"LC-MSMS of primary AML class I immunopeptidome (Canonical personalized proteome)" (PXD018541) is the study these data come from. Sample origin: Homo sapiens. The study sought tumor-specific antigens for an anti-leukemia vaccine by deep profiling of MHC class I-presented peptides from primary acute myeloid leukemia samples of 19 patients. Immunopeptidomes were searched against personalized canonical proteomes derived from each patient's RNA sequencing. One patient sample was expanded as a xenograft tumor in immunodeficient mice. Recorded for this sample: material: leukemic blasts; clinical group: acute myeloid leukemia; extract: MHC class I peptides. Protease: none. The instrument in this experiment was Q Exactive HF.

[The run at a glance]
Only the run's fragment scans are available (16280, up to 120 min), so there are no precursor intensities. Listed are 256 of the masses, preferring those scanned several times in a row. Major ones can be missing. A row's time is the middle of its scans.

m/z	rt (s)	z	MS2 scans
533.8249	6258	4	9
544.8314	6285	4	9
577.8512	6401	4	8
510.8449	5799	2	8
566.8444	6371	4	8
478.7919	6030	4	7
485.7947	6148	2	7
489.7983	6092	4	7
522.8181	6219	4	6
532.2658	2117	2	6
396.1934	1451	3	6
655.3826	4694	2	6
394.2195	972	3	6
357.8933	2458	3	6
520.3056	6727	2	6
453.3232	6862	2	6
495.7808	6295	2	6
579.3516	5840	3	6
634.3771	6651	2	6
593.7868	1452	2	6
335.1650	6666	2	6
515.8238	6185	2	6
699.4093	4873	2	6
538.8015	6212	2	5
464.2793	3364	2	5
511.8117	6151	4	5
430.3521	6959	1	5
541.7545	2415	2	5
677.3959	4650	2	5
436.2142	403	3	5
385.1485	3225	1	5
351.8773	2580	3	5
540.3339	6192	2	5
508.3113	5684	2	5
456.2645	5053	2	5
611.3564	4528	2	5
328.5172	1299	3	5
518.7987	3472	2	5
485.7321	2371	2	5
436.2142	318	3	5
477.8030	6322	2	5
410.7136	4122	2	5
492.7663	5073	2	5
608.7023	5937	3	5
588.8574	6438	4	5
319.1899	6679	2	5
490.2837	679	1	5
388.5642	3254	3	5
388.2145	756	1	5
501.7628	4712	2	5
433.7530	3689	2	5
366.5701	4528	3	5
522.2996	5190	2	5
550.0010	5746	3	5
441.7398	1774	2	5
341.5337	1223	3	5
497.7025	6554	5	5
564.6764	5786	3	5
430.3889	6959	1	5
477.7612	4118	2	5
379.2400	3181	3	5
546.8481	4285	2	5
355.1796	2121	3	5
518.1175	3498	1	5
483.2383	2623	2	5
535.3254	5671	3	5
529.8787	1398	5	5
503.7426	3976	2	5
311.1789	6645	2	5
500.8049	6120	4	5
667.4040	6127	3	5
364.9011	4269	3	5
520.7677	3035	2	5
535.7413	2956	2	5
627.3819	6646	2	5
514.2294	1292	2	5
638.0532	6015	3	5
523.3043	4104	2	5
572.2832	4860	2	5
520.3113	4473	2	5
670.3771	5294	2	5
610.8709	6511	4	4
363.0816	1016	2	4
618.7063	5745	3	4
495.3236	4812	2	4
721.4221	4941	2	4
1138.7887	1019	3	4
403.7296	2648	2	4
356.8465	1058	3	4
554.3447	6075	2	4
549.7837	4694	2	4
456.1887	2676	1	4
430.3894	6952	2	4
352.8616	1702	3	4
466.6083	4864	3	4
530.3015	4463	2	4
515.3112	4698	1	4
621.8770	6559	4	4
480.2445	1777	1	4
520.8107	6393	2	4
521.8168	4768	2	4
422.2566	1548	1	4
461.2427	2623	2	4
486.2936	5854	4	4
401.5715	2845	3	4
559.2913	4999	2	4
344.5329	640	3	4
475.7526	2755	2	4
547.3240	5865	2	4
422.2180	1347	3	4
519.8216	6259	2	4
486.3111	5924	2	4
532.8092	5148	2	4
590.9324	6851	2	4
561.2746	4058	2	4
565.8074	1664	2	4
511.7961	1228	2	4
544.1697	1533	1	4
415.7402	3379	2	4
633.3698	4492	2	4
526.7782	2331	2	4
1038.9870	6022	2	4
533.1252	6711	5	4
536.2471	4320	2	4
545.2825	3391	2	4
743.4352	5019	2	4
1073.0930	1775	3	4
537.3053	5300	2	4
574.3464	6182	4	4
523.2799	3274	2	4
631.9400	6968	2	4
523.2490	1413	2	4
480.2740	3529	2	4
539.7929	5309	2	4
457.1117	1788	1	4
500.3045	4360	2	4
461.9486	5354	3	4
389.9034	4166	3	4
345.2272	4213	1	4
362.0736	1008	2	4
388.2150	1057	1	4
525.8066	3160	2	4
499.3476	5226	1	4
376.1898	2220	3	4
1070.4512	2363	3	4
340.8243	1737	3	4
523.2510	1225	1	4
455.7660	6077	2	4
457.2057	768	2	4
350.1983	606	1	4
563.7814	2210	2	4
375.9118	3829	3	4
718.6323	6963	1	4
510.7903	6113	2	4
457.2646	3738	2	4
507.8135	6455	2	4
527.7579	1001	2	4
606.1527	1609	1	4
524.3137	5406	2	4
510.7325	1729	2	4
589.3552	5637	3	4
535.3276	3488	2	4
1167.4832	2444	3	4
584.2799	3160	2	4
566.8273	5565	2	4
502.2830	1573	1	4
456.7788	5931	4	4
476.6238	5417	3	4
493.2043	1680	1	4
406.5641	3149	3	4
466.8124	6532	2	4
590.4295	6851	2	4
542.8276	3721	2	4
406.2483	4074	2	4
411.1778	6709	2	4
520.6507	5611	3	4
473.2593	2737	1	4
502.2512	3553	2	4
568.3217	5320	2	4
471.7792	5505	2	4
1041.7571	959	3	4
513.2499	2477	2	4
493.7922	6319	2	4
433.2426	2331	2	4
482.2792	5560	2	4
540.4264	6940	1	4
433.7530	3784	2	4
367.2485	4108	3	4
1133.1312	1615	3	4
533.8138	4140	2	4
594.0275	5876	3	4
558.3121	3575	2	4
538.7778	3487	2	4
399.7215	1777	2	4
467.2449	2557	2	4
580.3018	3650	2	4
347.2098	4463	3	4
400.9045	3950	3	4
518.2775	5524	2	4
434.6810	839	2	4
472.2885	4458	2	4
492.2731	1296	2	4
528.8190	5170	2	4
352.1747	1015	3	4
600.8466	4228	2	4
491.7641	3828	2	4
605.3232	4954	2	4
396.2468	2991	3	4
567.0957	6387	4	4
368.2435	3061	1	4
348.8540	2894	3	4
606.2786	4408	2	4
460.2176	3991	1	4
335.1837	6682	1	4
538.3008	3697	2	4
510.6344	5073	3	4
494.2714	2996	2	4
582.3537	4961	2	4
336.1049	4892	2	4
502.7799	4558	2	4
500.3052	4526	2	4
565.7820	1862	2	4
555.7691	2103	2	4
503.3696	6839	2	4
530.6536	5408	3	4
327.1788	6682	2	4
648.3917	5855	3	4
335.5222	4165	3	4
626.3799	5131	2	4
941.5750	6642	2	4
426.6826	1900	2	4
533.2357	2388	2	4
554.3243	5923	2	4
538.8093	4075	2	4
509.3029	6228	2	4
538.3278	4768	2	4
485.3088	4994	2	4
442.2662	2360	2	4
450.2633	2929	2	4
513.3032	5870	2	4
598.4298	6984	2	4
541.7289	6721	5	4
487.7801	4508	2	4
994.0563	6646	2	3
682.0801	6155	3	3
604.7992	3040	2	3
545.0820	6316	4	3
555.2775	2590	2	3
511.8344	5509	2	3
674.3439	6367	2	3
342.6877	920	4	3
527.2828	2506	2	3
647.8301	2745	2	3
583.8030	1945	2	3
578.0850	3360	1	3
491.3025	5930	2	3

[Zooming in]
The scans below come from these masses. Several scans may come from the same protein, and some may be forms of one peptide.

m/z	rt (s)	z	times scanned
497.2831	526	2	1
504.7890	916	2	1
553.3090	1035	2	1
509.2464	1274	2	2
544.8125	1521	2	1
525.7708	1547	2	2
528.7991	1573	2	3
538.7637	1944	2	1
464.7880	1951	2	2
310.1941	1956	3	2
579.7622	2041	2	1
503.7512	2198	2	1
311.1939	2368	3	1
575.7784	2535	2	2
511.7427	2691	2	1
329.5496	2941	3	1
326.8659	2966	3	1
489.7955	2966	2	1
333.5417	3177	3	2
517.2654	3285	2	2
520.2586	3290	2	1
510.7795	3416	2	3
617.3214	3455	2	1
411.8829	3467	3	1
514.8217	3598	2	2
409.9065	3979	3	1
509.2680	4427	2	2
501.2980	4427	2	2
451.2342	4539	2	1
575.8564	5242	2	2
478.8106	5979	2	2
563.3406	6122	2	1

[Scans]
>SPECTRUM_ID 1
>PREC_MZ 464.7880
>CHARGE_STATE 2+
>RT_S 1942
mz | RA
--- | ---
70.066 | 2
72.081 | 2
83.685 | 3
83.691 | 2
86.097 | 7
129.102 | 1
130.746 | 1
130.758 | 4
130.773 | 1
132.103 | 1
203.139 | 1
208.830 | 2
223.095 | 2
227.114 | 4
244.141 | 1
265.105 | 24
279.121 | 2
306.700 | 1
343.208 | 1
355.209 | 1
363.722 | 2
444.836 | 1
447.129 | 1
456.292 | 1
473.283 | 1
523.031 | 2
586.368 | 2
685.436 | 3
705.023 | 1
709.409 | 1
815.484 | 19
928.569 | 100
Top hit: SRVIRNAL [99%]
Peak assignments: {"928.569": "precursor", "86.097": "Imm-L/I", "227.114": "b2-NH3", "685.436": "y6", "586.368": "y5", "363.722": "b6++", "72.081": "Imm-V", "709.409": "b6-NH3", "355.209": "b6-NH3++", "132.103": "y1", "244.141": "b2", "456.292": "b4", "343.208": "b3", "203.139": "y2", "306.700": "b5++", "473.283": "y4"}

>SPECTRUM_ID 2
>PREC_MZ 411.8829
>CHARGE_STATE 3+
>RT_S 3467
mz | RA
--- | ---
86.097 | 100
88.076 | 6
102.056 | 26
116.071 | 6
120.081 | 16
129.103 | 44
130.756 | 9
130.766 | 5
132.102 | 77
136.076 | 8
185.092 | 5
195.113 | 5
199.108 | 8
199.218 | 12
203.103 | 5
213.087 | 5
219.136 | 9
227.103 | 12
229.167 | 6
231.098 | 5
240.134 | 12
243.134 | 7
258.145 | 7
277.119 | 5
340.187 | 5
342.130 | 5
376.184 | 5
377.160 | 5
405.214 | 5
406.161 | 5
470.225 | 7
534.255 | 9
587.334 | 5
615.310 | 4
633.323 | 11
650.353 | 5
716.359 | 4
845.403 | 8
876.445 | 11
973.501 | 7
Top hit: KEFEVKDPEL [99%]
Peak assignments: {"86.097": "Imm-L/I", "132.102": "y1", "102.056": "Imm-E", "120.081": "Imm-F", "240.134": "b2-H2O", "227.103": "int(PE)", "876.445": "b7", "633.323": "b5", "534.255": "b4", "199.108": "int(PE-CO)", "973.501": "b8", "243.134": "y2-H2O", "470.225": "int(KDPE)", "258.145": "b2", "213.087": "int(DP)", "405.214": "b3", "342.130": "int(DPE)", "277.119": "int(EF)", "406.161": "int(EFE)", "185.092": "int(DP-CO)", "340.187": "y3-H2O", "615.310": "b5-H2O"}

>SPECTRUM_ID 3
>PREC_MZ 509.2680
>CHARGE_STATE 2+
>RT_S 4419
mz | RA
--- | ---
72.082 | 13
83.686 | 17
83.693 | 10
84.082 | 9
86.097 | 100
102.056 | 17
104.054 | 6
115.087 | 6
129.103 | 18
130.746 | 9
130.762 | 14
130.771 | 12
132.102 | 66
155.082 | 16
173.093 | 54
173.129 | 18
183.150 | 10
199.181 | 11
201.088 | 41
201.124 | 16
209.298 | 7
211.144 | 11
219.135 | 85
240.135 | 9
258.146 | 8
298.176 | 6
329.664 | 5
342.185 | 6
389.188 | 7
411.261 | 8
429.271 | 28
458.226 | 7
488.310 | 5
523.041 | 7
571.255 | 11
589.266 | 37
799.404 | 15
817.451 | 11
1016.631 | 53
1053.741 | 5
Top hit: AEEKMPLSL [99%]
Peak assignments: {"86.097": "Imm-L/I", "219.135": "y2", "132.102": "y1", "173.093": "a2", "201.088": "b2", "589.266": "b5", "429.271": "y4", "102.056": "Imm-E", "201.124": "y2-H2O", "799.404": "b7", "211.144": "int(PL)", "817.451": "y7", "571.255": "b5-H2O", "183.150": "int(PL-CO)", "240.135": "int(EK-H2O)", "84.082": "Imm-K-NH3", "411.261": "y4-H2O", "258.146": "int(EK)", "389.188": "int(EKM)", "458.226": "b4", "298.176": "int(PLS)", "104.054": "Imm-M", "342.185": "int(MPL)"}

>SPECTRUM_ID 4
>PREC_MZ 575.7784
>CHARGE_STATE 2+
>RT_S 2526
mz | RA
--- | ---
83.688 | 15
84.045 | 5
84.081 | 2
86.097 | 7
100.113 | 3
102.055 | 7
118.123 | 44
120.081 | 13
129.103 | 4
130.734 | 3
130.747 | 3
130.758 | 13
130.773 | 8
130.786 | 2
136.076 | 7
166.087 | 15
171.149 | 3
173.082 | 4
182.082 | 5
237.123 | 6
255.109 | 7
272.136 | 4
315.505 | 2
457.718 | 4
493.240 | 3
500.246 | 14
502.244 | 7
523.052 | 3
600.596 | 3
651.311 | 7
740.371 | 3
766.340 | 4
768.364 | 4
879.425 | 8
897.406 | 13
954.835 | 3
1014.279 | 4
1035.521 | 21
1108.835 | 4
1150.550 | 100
Top hit: DRLDREEAF [99%]
Peak assignments: {"1150.550": "precursor", "1035.521": "y8", "166.087": "y1", "500.246": "b4", "120.081": "Imm-F", "897.406": "b7-NH3", "879.425": "y7", "651.311": "y5", "255.109": "b2-NH3", "102.055": "Imm-E", "86.097": "Imm-L/I", "237.123": "y2", "84.045": "Imm-E-H2O", "272.136": "b2", "766.340": "y6", "457.718": "b7++", "768.364": "b6-NH3", "493.240": "b8++"}

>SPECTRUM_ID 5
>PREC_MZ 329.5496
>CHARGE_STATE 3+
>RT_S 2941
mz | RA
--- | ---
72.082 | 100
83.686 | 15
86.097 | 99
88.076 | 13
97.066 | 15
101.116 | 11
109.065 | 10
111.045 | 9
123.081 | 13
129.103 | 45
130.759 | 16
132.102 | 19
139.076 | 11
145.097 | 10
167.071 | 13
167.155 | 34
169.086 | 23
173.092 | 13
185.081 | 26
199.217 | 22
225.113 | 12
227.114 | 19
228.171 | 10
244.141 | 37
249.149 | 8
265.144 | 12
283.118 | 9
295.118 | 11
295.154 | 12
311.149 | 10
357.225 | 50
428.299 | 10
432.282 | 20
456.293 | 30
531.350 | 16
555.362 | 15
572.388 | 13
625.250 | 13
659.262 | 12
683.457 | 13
Top hit: SRLVVKTAL [99%]
Peak assignments: {"72.082": "Imm-V", "86.097": "Imm-L/I", "357.225": "b3", "244.141": "b2", "456.293": "b4", "432.282": "y4", "227.114": "b2-NH3", "132.102": "y1", "531.350": "y5", "555.362": "b5", "173.092": "int(TA)", "683.457": "b6", "428.299": "a4", "228.171": "int(VK)", "145.097": "int(TA-CO)"}

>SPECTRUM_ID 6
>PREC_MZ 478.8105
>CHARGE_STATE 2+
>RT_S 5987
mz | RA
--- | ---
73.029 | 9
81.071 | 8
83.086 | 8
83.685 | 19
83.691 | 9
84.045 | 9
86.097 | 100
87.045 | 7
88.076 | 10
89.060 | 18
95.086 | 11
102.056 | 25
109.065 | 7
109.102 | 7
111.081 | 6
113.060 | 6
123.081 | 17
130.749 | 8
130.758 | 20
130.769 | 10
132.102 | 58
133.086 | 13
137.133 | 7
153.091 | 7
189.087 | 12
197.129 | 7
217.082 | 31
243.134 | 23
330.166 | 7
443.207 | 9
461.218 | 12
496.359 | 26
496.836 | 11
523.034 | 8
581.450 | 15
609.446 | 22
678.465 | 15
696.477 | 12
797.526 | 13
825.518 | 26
Top hit: LRLIISEL [95%]
Peak assignments: {"86.097": "Imm-L/I", "132.102": "y1", "217.082": "int(SE)", "496.359": "b4", "825.518": "b7", "102.056": "Imm-E", "243.134": "y2-H2O", "609.446": "b5", "678.465": "b6-H2O", "581.450": "a5", "797.526": "a7", "696.477": "b6", "189.087": "int(SE-CO)", "84.045": "Imm-E-H2O", "330.166": "y3-H2O"}

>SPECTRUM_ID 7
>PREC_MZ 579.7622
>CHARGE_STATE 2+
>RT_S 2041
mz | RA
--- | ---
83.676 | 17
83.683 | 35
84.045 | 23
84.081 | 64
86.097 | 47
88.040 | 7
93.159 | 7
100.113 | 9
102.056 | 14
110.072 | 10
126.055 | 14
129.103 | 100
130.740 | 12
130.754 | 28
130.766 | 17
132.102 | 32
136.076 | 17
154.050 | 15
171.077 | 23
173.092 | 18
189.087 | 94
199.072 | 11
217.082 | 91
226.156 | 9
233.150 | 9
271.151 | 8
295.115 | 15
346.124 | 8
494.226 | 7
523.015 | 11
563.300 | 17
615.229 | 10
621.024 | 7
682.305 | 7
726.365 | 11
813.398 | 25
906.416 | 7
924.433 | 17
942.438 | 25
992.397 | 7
Top hit: SEESYKDSTL [99%]
Peak assignments: {"189.087": "a2", "217.082": "b2", "84.081": "Imm-K-NH3", "86.097": "Imm-L/I", "132.102": "y1", "942.438": "y8", "813.398": "y7", "84.045": "Imm-E-H2O", "563.300": "y5", "924.433": "y8-H2O", "136.076": "Imm-Y", "102.056": "Imm-E", "726.365": "y6", "199.072": "b2-H2O", "233.150": "y2", "346.124": "b3", "88.040": "Imm-D", "494.226": "int(SYKD)"}

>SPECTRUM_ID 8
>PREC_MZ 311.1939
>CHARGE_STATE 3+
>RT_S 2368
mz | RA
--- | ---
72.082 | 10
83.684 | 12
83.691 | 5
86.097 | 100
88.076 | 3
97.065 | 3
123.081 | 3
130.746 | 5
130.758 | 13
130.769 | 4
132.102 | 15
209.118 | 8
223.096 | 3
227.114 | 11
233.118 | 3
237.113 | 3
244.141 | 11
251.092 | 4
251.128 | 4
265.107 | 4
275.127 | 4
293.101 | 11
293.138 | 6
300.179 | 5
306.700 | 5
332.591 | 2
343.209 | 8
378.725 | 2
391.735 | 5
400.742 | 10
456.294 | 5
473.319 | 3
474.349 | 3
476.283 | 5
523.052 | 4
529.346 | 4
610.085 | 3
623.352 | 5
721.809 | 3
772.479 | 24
Top hit: SRVLRTSL [98%]
Peak assignments: {"86.097": "Imm-L/I", "132.102": "y1", "244.141": "b2", "227.114": "b2-NH3", "400.742": "b7++", "72.082": "Imm-V", "343.209": "b3", "306.700": "b5++", "456.294": "b4", "476.283": "y4", "391.735": "b7-H2O++"}

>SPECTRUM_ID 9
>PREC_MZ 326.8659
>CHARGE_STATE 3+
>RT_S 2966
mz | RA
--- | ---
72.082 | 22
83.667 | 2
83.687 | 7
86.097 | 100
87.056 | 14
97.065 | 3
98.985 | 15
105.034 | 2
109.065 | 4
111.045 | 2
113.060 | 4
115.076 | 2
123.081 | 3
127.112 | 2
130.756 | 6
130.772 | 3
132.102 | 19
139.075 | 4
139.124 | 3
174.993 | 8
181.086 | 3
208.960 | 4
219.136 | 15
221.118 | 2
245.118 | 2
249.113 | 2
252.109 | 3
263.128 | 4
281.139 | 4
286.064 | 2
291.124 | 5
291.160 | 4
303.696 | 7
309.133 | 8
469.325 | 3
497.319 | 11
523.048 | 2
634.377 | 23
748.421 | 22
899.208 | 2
Top hit: IRNLHNVL [95%]
Peak assignments: {"86.097": "Imm-L/I", "634.377": "b5", "72.082": "Imm-V", "748.421": "b6", "132.102": "y1", "87.056": "Imm-N", "497.319": "b4", "469.325": "a4", "252.109": "int(HN)"}

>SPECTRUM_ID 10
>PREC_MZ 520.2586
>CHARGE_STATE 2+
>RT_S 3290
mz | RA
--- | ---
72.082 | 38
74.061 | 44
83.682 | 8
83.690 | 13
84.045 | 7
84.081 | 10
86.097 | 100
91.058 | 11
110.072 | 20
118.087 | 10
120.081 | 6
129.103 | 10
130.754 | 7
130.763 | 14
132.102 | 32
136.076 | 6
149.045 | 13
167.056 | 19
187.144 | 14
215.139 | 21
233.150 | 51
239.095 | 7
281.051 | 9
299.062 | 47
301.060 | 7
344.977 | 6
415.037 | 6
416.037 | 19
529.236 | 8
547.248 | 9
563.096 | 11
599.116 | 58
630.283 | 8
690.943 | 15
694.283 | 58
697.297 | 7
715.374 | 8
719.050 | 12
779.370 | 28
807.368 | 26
Top hit: DRSSTM[Oxidation]LTL [99%]
Peak assignments: {"86.097": "Imm-L/I", "694.283": "b6", "233.150": "y2", "74.061": "Imm-T", "132.102": "y1", "779.370": "a7", "807.368": "b7", "215.139": "y2-H2O", "547.248": "b5", "630.283": "b6-CH4SO", "529.236": "b5-H2O"}

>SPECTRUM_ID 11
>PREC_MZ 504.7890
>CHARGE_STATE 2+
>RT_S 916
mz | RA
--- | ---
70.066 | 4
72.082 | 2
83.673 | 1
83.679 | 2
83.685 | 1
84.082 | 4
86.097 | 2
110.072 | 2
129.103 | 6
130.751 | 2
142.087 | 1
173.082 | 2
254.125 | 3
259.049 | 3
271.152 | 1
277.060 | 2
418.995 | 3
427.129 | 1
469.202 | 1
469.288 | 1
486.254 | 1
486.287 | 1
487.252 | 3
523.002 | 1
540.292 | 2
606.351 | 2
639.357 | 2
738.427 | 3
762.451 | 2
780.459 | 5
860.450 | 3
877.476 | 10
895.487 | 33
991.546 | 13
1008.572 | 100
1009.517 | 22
Top hit: NRVVHRDL [90%]
Peak assignments: {"1008.572": "precursor", "877.476": "b7", "860.450": "b7-NH3", "738.427": "y6", "254.125": "b2-NH3", "762.451": "b6", "606.351": "b5", "110.072": "Imm-H", "86.097": "Imm-L/I", "540.292": "y4", "72.082": "Imm-V", "639.357": "y5", "271.152": "b2", "469.288": "b4"}

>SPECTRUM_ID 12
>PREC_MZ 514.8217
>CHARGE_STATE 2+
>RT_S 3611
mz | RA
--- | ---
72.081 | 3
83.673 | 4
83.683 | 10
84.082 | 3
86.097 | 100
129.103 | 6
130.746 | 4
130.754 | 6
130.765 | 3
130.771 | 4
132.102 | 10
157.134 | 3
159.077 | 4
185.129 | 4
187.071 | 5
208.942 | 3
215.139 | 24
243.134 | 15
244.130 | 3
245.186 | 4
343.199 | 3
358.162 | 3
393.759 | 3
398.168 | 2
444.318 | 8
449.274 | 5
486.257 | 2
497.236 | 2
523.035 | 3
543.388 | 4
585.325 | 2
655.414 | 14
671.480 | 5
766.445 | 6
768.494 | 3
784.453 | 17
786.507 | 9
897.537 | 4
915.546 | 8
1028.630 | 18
Top hit: IEDKVKALL [99%]
Peak assignments: {"86.097": "Imm-L/I", "215.139": "a2", "1028.630": "precursor", "784.453": "b7", "243.134": "b2", "132.102": "y1", "786.507": "y7", "915.546": "y8", "444.318": "y4", "766.445": "b7-H2O", "671.480": "y6", "449.274": "b8++", "897.537": "b8", "245.186": "y2", "543.388": "y5", "185.129": "int(AL)", "358.162": "b3", "768.494": "y7-H2O", "157.134": "int(AL-CO)", "244.130": "int(DK)", "72.081": "Imm-V", "84.082": "Imm-K-NH3", "393.759": "y7++", "343.199": "int(DKV)", "585.325": "b5", "486.257": "b4"}

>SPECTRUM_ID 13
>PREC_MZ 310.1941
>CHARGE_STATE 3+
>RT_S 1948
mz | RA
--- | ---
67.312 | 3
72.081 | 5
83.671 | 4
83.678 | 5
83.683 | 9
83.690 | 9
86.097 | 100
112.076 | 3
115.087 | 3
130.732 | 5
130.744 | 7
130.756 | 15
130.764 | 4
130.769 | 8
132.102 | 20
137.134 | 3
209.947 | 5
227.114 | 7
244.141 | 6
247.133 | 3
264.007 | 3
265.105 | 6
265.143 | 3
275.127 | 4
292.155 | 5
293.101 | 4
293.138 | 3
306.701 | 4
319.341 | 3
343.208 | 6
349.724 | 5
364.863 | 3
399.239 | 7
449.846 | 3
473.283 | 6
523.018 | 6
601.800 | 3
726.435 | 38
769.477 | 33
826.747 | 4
Same neutral mass as scan 1, in a different charge state and at about the same time. The peaks in common include that scan's b2, b3, b5++, y1 and y4.
Top hit: SRVIRNAL [99%]
Peak assignments: {"86.097": "Imm-L/I", "726.435": "b6", "132.102": "y1", "399.239": "b7++", "227.114": "b2-NH3", "343.208": "b3", "473.283": "y4", "244.141": "b2", "72.081": "Imm-V", "306.701": "b5++"}

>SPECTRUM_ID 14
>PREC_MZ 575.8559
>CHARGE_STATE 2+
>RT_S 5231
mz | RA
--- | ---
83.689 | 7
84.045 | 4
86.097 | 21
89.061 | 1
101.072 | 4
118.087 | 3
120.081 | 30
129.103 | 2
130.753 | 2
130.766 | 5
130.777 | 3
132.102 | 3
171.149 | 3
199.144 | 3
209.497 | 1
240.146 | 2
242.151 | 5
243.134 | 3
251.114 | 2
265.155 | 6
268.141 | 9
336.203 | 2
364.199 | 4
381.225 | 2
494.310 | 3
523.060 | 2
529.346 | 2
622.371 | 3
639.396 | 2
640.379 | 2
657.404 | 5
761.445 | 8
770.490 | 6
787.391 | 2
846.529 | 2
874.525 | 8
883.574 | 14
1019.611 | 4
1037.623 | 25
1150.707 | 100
Top hit: [Gln->pyro-Glu]-QRILQRLQL [99%]
Peak assignments: {"1150.707": "precursor", "86.097": "Imm-L/I", "883.574": "y7", "268.141": "b2", "761.445": "b6-NH3", "874.525": "b7-NH3", "770.490": "y6", "657.404": "y5", "242.151": "y2-H2O", "84.045": "a1", "364.199": "b3-NH3", "1019.611": "b8", "101.072": "Imm-Q", "243.134": "y2-NH3", "132.102": "y1", "494.310": "b4", "622.371": "b5", "240.146": "a2", "381.225": "b3", "640.379": "y5-NH3", "251.114": "b2-NH3", "529.346": "y4"}

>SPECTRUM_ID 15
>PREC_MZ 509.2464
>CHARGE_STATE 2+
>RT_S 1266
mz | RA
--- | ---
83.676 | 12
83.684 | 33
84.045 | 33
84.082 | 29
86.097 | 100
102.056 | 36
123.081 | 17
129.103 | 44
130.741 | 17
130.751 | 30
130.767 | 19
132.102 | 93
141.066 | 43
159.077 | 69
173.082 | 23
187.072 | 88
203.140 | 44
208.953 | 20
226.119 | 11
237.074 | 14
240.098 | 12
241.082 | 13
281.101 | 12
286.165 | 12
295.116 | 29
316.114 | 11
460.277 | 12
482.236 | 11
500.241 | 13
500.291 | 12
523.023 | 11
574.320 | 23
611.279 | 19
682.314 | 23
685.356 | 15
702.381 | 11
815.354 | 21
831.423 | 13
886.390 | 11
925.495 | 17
Top hit: GEEQNKEAL [99%]
Peak assignments: {"86.097": "Imm-L/I", "132.102": "y1", "187.072": "b2", "159.077": "a2", "203.140": "y2", "102.056": "Imm-E", "84.045": "Imm-E-H2O", "84.082": "Imm-K-NH3", "574.320": "y5", "815.354": "b7", "685.356": "y6-NH3", "500.241": "precursor-H2O++", "831.423": "y7", "460.277": "y4", "316.114": "b3", "886.390": "b8", "702.381": "y6"}

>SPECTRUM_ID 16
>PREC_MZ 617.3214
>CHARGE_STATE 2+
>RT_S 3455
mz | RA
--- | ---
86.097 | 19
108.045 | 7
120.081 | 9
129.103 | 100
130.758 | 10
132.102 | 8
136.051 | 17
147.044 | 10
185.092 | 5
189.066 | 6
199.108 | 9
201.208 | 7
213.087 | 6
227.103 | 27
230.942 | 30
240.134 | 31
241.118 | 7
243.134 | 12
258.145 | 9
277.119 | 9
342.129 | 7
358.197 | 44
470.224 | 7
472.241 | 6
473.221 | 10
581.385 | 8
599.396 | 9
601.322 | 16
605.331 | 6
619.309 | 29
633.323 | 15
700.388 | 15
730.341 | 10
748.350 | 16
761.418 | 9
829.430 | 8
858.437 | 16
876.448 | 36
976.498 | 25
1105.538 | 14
The same neutral mass as scan 2, at another charge and at about the same time. Recurring here: scan 2's b2, b5, b7 and y1.
Top hit: KEFEVKDPEL [99%]
Peak assignments: {"358.197": "y3", "876.448": "b7", "240.134": "b2-H2O", "227.103": "int(PE)", "976.498": "y8", "86.097": "Imm-L/I", "858.437": "b7-H2O", "601.322": "y5", "633.323": "b5", "700.388": "y6", "1105.538": "y9", "243.134": "y2-H2O", "473.221": "y4", "120.081": "Imm-F", "761.418": "b6", "199.108": "int(PE-CO)", "277.119": "int(EF)", "258.145": "b2", "829.430": "y7", "132.102": "y1", "342.129": "int(DPE)", "470.224": "int(KDPE)", "241.118": "b2-NH3", "213.087": "int(DP)", "605.331": "a5", "472.241": "int(EVKD)", "185.092": "int(DP-CO)"}

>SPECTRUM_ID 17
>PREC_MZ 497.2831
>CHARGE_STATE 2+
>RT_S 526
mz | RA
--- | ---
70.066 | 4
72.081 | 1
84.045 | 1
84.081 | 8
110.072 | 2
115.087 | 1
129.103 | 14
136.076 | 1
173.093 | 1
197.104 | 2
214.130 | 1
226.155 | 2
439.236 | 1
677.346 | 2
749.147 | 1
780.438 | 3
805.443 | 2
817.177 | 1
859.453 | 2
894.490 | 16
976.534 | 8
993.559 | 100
Top hit: GRYSGRKAV [90%]
Peak assignments: {"993.559": "precursor", "84.081": "Imm-K-NH3", "780.438": "y7", "859.453": "b8-NH3", "197.104": "b2-NH3", "805.443": "b7", "677.346": "b6", "72.081": "Imm-V", "214.130": "b2", "136.076": "Imm-Y"}

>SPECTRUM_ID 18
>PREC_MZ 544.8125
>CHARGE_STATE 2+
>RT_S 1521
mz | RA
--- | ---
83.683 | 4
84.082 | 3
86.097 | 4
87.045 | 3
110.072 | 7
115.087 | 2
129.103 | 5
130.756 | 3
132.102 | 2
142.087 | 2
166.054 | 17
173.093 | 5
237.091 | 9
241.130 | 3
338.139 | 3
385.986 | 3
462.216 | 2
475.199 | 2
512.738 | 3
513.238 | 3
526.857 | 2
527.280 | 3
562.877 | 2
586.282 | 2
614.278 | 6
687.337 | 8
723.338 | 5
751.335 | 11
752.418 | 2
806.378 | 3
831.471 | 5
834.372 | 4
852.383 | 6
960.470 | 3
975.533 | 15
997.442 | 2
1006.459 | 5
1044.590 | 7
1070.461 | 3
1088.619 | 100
Top hit: TRQLRNSTL [90%]
Peak assignments: {"1088.619": "precursor", "831.471": "y7", "86.097": "Imm-L/I", "241.130": "b2-NH3", "132.102": "y1", "752.418": "b6-NH3"}

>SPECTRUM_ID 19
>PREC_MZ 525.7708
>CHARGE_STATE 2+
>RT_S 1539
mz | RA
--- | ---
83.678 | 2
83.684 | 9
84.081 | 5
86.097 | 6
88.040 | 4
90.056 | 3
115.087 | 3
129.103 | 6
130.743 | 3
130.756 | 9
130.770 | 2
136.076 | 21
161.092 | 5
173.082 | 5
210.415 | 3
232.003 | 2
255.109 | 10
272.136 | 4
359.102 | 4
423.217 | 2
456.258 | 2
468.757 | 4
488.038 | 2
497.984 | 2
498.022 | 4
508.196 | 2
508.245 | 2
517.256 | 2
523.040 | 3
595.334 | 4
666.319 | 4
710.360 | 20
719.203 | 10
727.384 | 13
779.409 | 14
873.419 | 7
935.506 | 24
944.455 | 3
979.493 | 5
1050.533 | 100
Top hit: DRLARDYAA [99%]
Peak assignments: {"1050.533": "precursor", "935.506": "y8", "136.076": "Imm-Y", "710.360": "b6-NH3", "779.409": "y7", "727.384": "b6", "255.109": "b2-NH3", "873.419": "b7-NH3", "86.097": "Imm-L/I", "161.092": "y2", "272.136": "b2", "88.040": "a1", "666.319": "y6", "595.334": "b5-NH3", "90.056": "y1", "944.455": "b8-NH3", "517.256": "precursor-NH3++", "456.258": "b4"}

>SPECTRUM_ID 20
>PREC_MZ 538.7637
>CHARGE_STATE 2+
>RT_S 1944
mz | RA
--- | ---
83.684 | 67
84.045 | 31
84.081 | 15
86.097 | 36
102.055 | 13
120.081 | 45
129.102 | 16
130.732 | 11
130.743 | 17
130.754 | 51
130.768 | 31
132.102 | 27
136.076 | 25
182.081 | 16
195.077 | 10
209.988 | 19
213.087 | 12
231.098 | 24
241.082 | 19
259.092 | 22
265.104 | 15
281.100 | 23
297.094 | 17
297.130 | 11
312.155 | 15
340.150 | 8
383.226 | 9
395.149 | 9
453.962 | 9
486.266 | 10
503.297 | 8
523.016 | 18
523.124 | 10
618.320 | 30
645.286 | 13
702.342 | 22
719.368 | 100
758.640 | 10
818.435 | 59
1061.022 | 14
Top hit: EEVTDRSQL [99%]
Peak assignments: {"719.368": "y6", "818.435": "y7", "86.097": "Imm-L/I", "84.045": "Imm-E-H2O", "618.320": "y5", "132.102": "y1", "231.098": "a2", "702.342": "y6-NH3", "259.092": "b2", "241.082": "b2-H2O", "102.055": "a1", "486.266": "y4-NH3", "503.297": "y4", "340.150": "b3-H2O"}

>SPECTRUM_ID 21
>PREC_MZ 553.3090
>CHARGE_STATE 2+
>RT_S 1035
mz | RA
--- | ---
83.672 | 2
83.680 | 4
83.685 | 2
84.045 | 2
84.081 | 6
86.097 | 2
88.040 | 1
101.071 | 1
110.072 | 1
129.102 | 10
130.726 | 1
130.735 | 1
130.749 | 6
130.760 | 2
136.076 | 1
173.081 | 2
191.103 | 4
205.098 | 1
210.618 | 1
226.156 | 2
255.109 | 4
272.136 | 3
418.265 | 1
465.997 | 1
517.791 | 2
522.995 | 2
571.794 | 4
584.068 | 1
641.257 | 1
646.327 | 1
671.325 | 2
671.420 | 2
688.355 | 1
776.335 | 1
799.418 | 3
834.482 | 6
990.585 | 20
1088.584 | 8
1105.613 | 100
Top hit: DRYPRKVTA [99%]
Peak assignments: {"1105.613": "precursor", "990.585": "y8", "834.482": "y7", "84.081": "Imm-K-NH3", "255.109": "b2-NH3", "191.103": "y2", "799.418": "b6-NH3", "272.136": "b2", "671.420": "y6", "671.325": "b5-NH3", "688.355": "b5", "418.265": "y4", "136.076": "Imm-Y", "88.040": "a1"}

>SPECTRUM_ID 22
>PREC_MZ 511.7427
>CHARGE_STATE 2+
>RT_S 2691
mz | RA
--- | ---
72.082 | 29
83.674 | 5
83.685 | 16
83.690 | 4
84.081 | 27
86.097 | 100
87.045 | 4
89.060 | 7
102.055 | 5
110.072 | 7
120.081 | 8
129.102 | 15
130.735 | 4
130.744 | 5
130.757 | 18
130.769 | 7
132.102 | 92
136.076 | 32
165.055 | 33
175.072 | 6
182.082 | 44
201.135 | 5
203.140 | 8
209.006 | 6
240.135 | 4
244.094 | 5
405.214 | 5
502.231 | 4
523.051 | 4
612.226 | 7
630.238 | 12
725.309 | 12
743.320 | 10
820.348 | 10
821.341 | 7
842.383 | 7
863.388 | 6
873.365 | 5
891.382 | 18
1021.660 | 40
Top hit: KEFNEDGAL [90%]
Peak assignments: {"86.097": "Imm-L/I", "132.102": "y1", "84.081": "Imm-K-NH3", "891.382": "b8", "820.348": "b7", "203.140": "y2", "120.081": "Imm-F", "863.388": "a8", "405.214": "b3", "102.055": "Imm-E", "244.094": "int(DGA)", "502.231": "b4-NH3", "240.135": "b2-H2O"}

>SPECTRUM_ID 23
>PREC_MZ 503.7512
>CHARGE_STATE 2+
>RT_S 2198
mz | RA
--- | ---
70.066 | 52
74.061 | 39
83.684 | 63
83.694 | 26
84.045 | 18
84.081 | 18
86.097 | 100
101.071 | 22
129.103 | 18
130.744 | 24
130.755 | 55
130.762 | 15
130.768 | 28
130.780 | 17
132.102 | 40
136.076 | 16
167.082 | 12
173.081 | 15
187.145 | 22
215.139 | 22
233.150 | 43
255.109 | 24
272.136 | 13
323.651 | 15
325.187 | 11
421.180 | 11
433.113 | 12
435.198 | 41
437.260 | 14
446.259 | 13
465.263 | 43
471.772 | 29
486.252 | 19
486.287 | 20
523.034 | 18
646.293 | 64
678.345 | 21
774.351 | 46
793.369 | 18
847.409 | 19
Top hit: DRYPNQTL [85%]
Peak assignments: {"86.097": "Imm-L/I", "646.293": "b5", "70.066": "Imm-P", "774.351": "b6", "233.150": "y2", "435.198": "b3", "132.102": "y1", "74.061": "Imm-T", "255.109": "b2-NH3", "101.071": "Imm-Q", "215.139": "y2-H2O", "84.045": "Imm-Q-NH3", "136.076": "Imm-Y", "323.651": "b5++", "272.136": "b2"}

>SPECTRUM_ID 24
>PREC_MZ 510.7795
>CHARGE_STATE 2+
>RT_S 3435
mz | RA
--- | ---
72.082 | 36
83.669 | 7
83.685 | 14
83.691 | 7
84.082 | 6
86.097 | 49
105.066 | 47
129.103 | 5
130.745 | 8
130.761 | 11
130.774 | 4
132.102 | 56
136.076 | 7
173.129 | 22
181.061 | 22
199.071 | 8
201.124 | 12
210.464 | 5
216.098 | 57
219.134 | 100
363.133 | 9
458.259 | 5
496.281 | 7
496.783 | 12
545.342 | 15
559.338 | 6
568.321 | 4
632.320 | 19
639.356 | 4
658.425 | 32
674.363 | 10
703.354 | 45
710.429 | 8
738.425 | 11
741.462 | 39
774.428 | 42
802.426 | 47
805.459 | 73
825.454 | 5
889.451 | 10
Top hit: SQM[Oxidation]LRAVSL [99%]
Peak assignments: {"219.134": "y2", "805.459": "y7", "216.098": "b2", "132.102": "y1", "86.097": "Imm-L/I", "802.426": "b7", "703.354": "b6", "774.428": "a7", "741.462": "y7-CH4SO", "72.082": "Imm-V", "658.425": "y6", "632.320": "b5", "545.342": "y5", "201.124": "y2-H2O", "738.425": "b7-CH4SO", "889.451": "b8", "363.133": "b3", "199.071": "b2-NH3", "825.454": "b8-CH4SO", "458.259": "y8-H2O++", "639.356": "b6-CH4SO", "568.321": "b5-CH4SO"}

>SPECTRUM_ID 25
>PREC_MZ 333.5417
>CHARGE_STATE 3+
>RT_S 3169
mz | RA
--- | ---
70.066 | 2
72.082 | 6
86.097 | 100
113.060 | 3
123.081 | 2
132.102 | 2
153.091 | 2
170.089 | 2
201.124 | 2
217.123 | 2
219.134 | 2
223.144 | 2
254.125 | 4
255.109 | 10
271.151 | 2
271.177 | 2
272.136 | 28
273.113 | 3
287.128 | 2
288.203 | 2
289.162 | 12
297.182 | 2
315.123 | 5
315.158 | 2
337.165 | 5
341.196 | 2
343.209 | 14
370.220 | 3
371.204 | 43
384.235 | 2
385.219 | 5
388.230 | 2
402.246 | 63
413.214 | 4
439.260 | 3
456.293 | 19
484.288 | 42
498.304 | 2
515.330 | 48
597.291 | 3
Top hit: DRVIINRL [60%]; alternatively DRVLINRI [40%]
Mass alone cannot separate the I and L versions.
Peak assignments (first sequence): {"86.097": "Imm-L/I", "402.246": "y3", "515.330": "y4", "371.204": "b3", "484.288": "b4", "272.136": "b2", "456.293": "a4", "343.209": "a3", "255.109": "b2-NH3", "72.082": "Imm-V", "385.219": "y3-NH3", "254.125": "b2-H2O", "271.151": "int(NR)", "288.203": "y2", "384.235": "y3-H2O", "132.102": "y1", "271.177": "y2-NH3", "498.304": "y4-NH3"}

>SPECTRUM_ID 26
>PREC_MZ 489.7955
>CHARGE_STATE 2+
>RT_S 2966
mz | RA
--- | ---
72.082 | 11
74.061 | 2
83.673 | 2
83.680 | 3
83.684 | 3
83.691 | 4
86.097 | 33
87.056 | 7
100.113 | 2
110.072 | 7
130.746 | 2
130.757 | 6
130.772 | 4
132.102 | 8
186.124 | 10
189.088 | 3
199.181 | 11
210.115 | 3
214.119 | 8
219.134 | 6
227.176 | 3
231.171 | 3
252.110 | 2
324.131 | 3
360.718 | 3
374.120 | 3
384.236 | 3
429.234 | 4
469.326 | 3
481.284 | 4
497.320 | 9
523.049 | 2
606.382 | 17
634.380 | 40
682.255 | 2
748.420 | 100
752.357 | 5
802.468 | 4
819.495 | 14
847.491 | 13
Same neutral mass as scan 9, in a different charge state and at about the same time. The peaks in common include scan 9's b4, b5, b6 and y1.
Top hit: IRNLHNVL [98%]
Peak assignments: {"748.420": "b6", "634.380": "b5", "86.097": "Imm-L/I", "606.382": "a5", "819.495": "a7", "847.491": "b7", "72.082": "Imm-V", "186.124": "int(NV-CO)", "497.320": "b4", "214.119": "int(NV)", "132.102": "y1", "110.072": "Imm-H", "87.056": "Imm-N", "481.284": "precursor-NH3++", "469.326": "a4", "231.171": "y2", "384.236": "b3", "252.110": "int(HN)"}

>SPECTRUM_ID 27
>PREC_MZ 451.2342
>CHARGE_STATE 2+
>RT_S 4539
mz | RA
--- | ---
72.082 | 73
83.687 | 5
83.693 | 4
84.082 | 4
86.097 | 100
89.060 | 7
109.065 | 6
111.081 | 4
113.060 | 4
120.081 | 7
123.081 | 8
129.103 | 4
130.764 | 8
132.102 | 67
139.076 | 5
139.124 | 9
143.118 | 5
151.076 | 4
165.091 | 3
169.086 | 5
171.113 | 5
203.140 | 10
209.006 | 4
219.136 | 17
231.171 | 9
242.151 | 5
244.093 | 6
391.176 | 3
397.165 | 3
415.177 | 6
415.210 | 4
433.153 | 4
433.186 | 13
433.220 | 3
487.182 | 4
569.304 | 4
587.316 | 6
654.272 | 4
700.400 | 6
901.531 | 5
Top hit: NEDGALAVL [60%]; alternatively GLEDAANVL [5%]
The fragments do not clearly separate these candidates.
Peak assignments (first sequence): {"86.097": "Imm-L/I", "72.082": "Imm-V", "132.102": "y1", "231.171": "y2", "244.093": "b2", "143.118": "int(AV-CO)", "242.151": "int(GAL)", "171.113": "int(AV)", "654.272": "b7-NH3", "487.182": "b5"}

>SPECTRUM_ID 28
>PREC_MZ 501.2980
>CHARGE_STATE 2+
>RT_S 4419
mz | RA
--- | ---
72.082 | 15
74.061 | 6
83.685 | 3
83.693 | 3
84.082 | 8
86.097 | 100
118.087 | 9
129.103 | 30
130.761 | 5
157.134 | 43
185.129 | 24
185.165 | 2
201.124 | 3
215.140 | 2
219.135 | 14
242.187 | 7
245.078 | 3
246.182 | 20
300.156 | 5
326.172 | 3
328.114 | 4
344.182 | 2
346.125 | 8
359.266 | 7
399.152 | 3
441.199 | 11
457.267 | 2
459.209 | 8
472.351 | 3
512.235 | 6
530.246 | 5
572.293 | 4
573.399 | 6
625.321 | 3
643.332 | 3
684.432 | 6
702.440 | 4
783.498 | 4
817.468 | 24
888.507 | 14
Top hit: LADETLLKV [99%]
Peak assignments: {"86.097": "Imm-L/I", "157.134": "a2", "817.468": "y7", "185.129": "b2", "246.182": "y2", "72.082": "Imm-V", "888.507": "y8", "118.087": "y1", "459.209": "int(DETL)", "84.082": "Imm-K-NH3", "346.125": "int(DET)", "359.266": "y3", "242.187": "int(LK)", "573.399": "y5", "512.235": "b5-H2O", "74.061": "Imm-T", "684.432": "y6-H2O", "530.246": "b5", "300.156": "b3", "328.114": "int(DET-H2O)", "702.440": "y6", "245.078": "int(DE)", "472.351": "y4", "625.321": "b6-H2O", "326.172": "int(ETL-H2O)", "643.332": "b6", "215.140": "int(TL)", "344.182": "int(ETL)", "457.267": "int(ETLL)"}

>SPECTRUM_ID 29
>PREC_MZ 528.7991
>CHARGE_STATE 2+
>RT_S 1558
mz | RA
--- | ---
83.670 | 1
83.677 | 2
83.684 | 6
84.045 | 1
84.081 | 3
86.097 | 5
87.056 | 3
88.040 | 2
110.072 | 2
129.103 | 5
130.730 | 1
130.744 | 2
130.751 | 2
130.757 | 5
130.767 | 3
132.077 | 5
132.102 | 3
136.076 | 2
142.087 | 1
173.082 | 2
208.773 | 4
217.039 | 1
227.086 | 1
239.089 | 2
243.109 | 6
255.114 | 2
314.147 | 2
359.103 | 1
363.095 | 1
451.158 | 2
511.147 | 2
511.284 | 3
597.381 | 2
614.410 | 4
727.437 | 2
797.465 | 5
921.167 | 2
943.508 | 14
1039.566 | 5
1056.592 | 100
Top hit: NQAERRAVL [90%]
Peak assignments: {"1056.592": "precursor", "243.109": "b2", "86.097": "Imm-L/I", "797.465": "y7-NH3", "614.410": "y5", "132.102": "y1", "87.056": "a1", "597.381": "y5-NH3", "314.147": "b3", "84.045": "Imm-E-H2O"}

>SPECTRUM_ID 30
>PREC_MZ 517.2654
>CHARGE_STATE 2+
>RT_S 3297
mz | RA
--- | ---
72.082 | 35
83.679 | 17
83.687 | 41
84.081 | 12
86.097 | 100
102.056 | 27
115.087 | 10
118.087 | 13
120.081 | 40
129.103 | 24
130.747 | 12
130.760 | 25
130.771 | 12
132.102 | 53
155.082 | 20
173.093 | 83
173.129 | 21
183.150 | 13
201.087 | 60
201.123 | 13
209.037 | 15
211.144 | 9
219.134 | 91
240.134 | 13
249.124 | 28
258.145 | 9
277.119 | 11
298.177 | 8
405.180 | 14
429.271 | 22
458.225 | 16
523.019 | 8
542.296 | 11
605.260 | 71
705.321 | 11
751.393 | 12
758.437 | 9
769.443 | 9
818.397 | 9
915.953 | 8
Relative to scan 3, this peptide measures about 15.99 Da heavier. Recurring here: scan 3's b2, b4, y1, y2 and y4. Moved by the same mass: that scan's b5 to 605.260.
Top hit: AEEKM[Oxidation]PLSL [99%]
Peak assignments: {"86.097": "Imm-L/I", "219.134": "y2", "173.093": "a2", "605.260": "b5", "201.087": "b2", "132.102": "y1", "102.056": "Imm-E", "429.271": "y4", "458.225": "b4", "405.180": "int(EKM[Oxidation])", "183.150": "int(PL-CO)", "240.134": "int(EK-H2O)", "201.123": "y2-H2O", "84.081": "Imm-K-NH3", "258.145": "int(EK)", "769.443": "y7-CH4SO", "211.144": "int(PL)", "298.177": "int(PLS)"}

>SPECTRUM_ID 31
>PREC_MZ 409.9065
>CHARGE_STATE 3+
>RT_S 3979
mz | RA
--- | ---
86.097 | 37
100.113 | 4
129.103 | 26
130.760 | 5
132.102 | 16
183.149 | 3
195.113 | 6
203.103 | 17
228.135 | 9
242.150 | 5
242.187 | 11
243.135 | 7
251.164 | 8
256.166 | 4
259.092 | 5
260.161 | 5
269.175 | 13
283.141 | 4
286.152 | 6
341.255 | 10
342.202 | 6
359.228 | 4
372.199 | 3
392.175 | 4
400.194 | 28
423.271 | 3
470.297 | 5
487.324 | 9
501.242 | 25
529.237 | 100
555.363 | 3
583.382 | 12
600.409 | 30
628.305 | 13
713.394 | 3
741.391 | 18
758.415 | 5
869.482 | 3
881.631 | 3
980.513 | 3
Top hit: RENEVLKVQL [99%]
Peak assignments: {"529.237": "b4", "86.097": "Imm-L/I", "600.409": "y5", "400.194": "b3", "501.242": "a4", "741.391": "b6", "132.102": "y1", "628.305": "b5", "583.382": "y5-NH3", "242.187": "int(LK)", "341.255": "int(VLK)", "228.135": "int(VQ)", "487.324": "y4", "243.135": "y2-NH3", "342.202": "y3-NH3", "286.152": "b2", "470.297": "y4-NH3", "242.150": "y2-H2O", "260.161": "y2", "359.228": "y3", "713.394": "a6", "869.482": "b7", "372.199": "a3"}

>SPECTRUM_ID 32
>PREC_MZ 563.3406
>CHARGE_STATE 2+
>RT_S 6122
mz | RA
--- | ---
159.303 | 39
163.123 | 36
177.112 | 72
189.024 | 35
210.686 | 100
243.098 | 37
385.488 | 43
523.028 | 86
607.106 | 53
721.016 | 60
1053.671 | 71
Top hit: [Acetyl]-AEKRPLRTL [55%]
Peak assignments: {"243.098": "b2"}

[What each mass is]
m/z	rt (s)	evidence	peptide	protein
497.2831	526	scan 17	GRYSGRKAV	RPL27
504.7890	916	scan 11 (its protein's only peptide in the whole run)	NRVVHRDL	NUAK2 (rests on one peptide)
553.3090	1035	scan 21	DRYPRKVTA	RPL27
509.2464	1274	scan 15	GEEQNKEAL	YWHAE
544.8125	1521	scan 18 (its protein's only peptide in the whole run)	TRQLRNSTL	GCC2 (rests on one peptide)
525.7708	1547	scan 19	DRLARDYAA	FIBP
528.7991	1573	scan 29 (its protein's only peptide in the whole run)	NQAERRAVL	HYOU1 (rests on one peptide)
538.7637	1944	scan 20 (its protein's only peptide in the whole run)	EEVTDRSQL	IRF8 (rests on one peptide)
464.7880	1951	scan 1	SRVIRNAL	NCKAP1L
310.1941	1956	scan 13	SRVIRNAL	NCKAP1L
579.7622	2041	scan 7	SEESYKDSTL	YWHAE (or a close relative)
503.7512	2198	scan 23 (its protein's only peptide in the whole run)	DRYPNQTL	CERS4 (rests on one peptide)
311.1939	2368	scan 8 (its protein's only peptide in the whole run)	SRVLRTSL	NELFCD (rests on one peptide)
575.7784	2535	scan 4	DRLDREEAF	RLIM
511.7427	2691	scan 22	KEFNEDGAL	SYNCRIP
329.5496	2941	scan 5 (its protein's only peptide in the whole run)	SRLVVKTAL	FHOD1 (rests on one peptide)
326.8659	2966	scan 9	IRNLHNVL	CENPF
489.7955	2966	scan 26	IRNLHNVL	CENPF
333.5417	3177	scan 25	DRVIINRL (I or L uncertain)	CHD6 (or a close relative)
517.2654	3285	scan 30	AEEKM[Oxidation]PLSL	RIPOR2
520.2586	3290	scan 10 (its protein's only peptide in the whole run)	DRSSTM[Oxidation]LTL	KMT2E (rests on one peptide)
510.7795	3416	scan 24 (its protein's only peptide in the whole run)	SQM[Oxidation]LRAVSL	BAZ2A (rests on one peptide)
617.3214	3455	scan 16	KEFEVKDPEL	DDX24
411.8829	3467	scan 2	KEFEVKDPEL	DDX24
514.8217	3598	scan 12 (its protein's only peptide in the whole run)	IEDKVKALL	INPP5D (rests on one peptide)
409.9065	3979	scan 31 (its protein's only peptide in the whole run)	RENEVLKVQL	SNX29 (rests on one peptide)
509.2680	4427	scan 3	AEEKMPLSL	RIPOR2
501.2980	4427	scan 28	LADETLLKV	LMNB1
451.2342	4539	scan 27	NEDGALAVL (uncertain)	SYNCRIP, if the peptide is right
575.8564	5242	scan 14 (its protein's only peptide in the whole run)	[Gln->pyro-Glu]-QRILQRLQL	MSL1 (rests on one peptide)
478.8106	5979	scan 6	LRLIISEL	PSME3
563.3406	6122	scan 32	[Acetyl]-AEKRPLRTL (uncertain)	C15orf39, if the peptide is right

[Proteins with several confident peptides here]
- Scans 7 and 15: 2 peptides of 14-3-3 protein epsilon (YWHAE, P62258). These scans cover residues 210-219 and 239-247 of its 255 residues. 1 of the peptides could also come from a close relative.
- Scans 17 and 21: 2 peptides of Large ribosomal subunit protein eL27 (RPL27, P61353). These scans cover residues 16-24 and 47-55 of its 136 residues.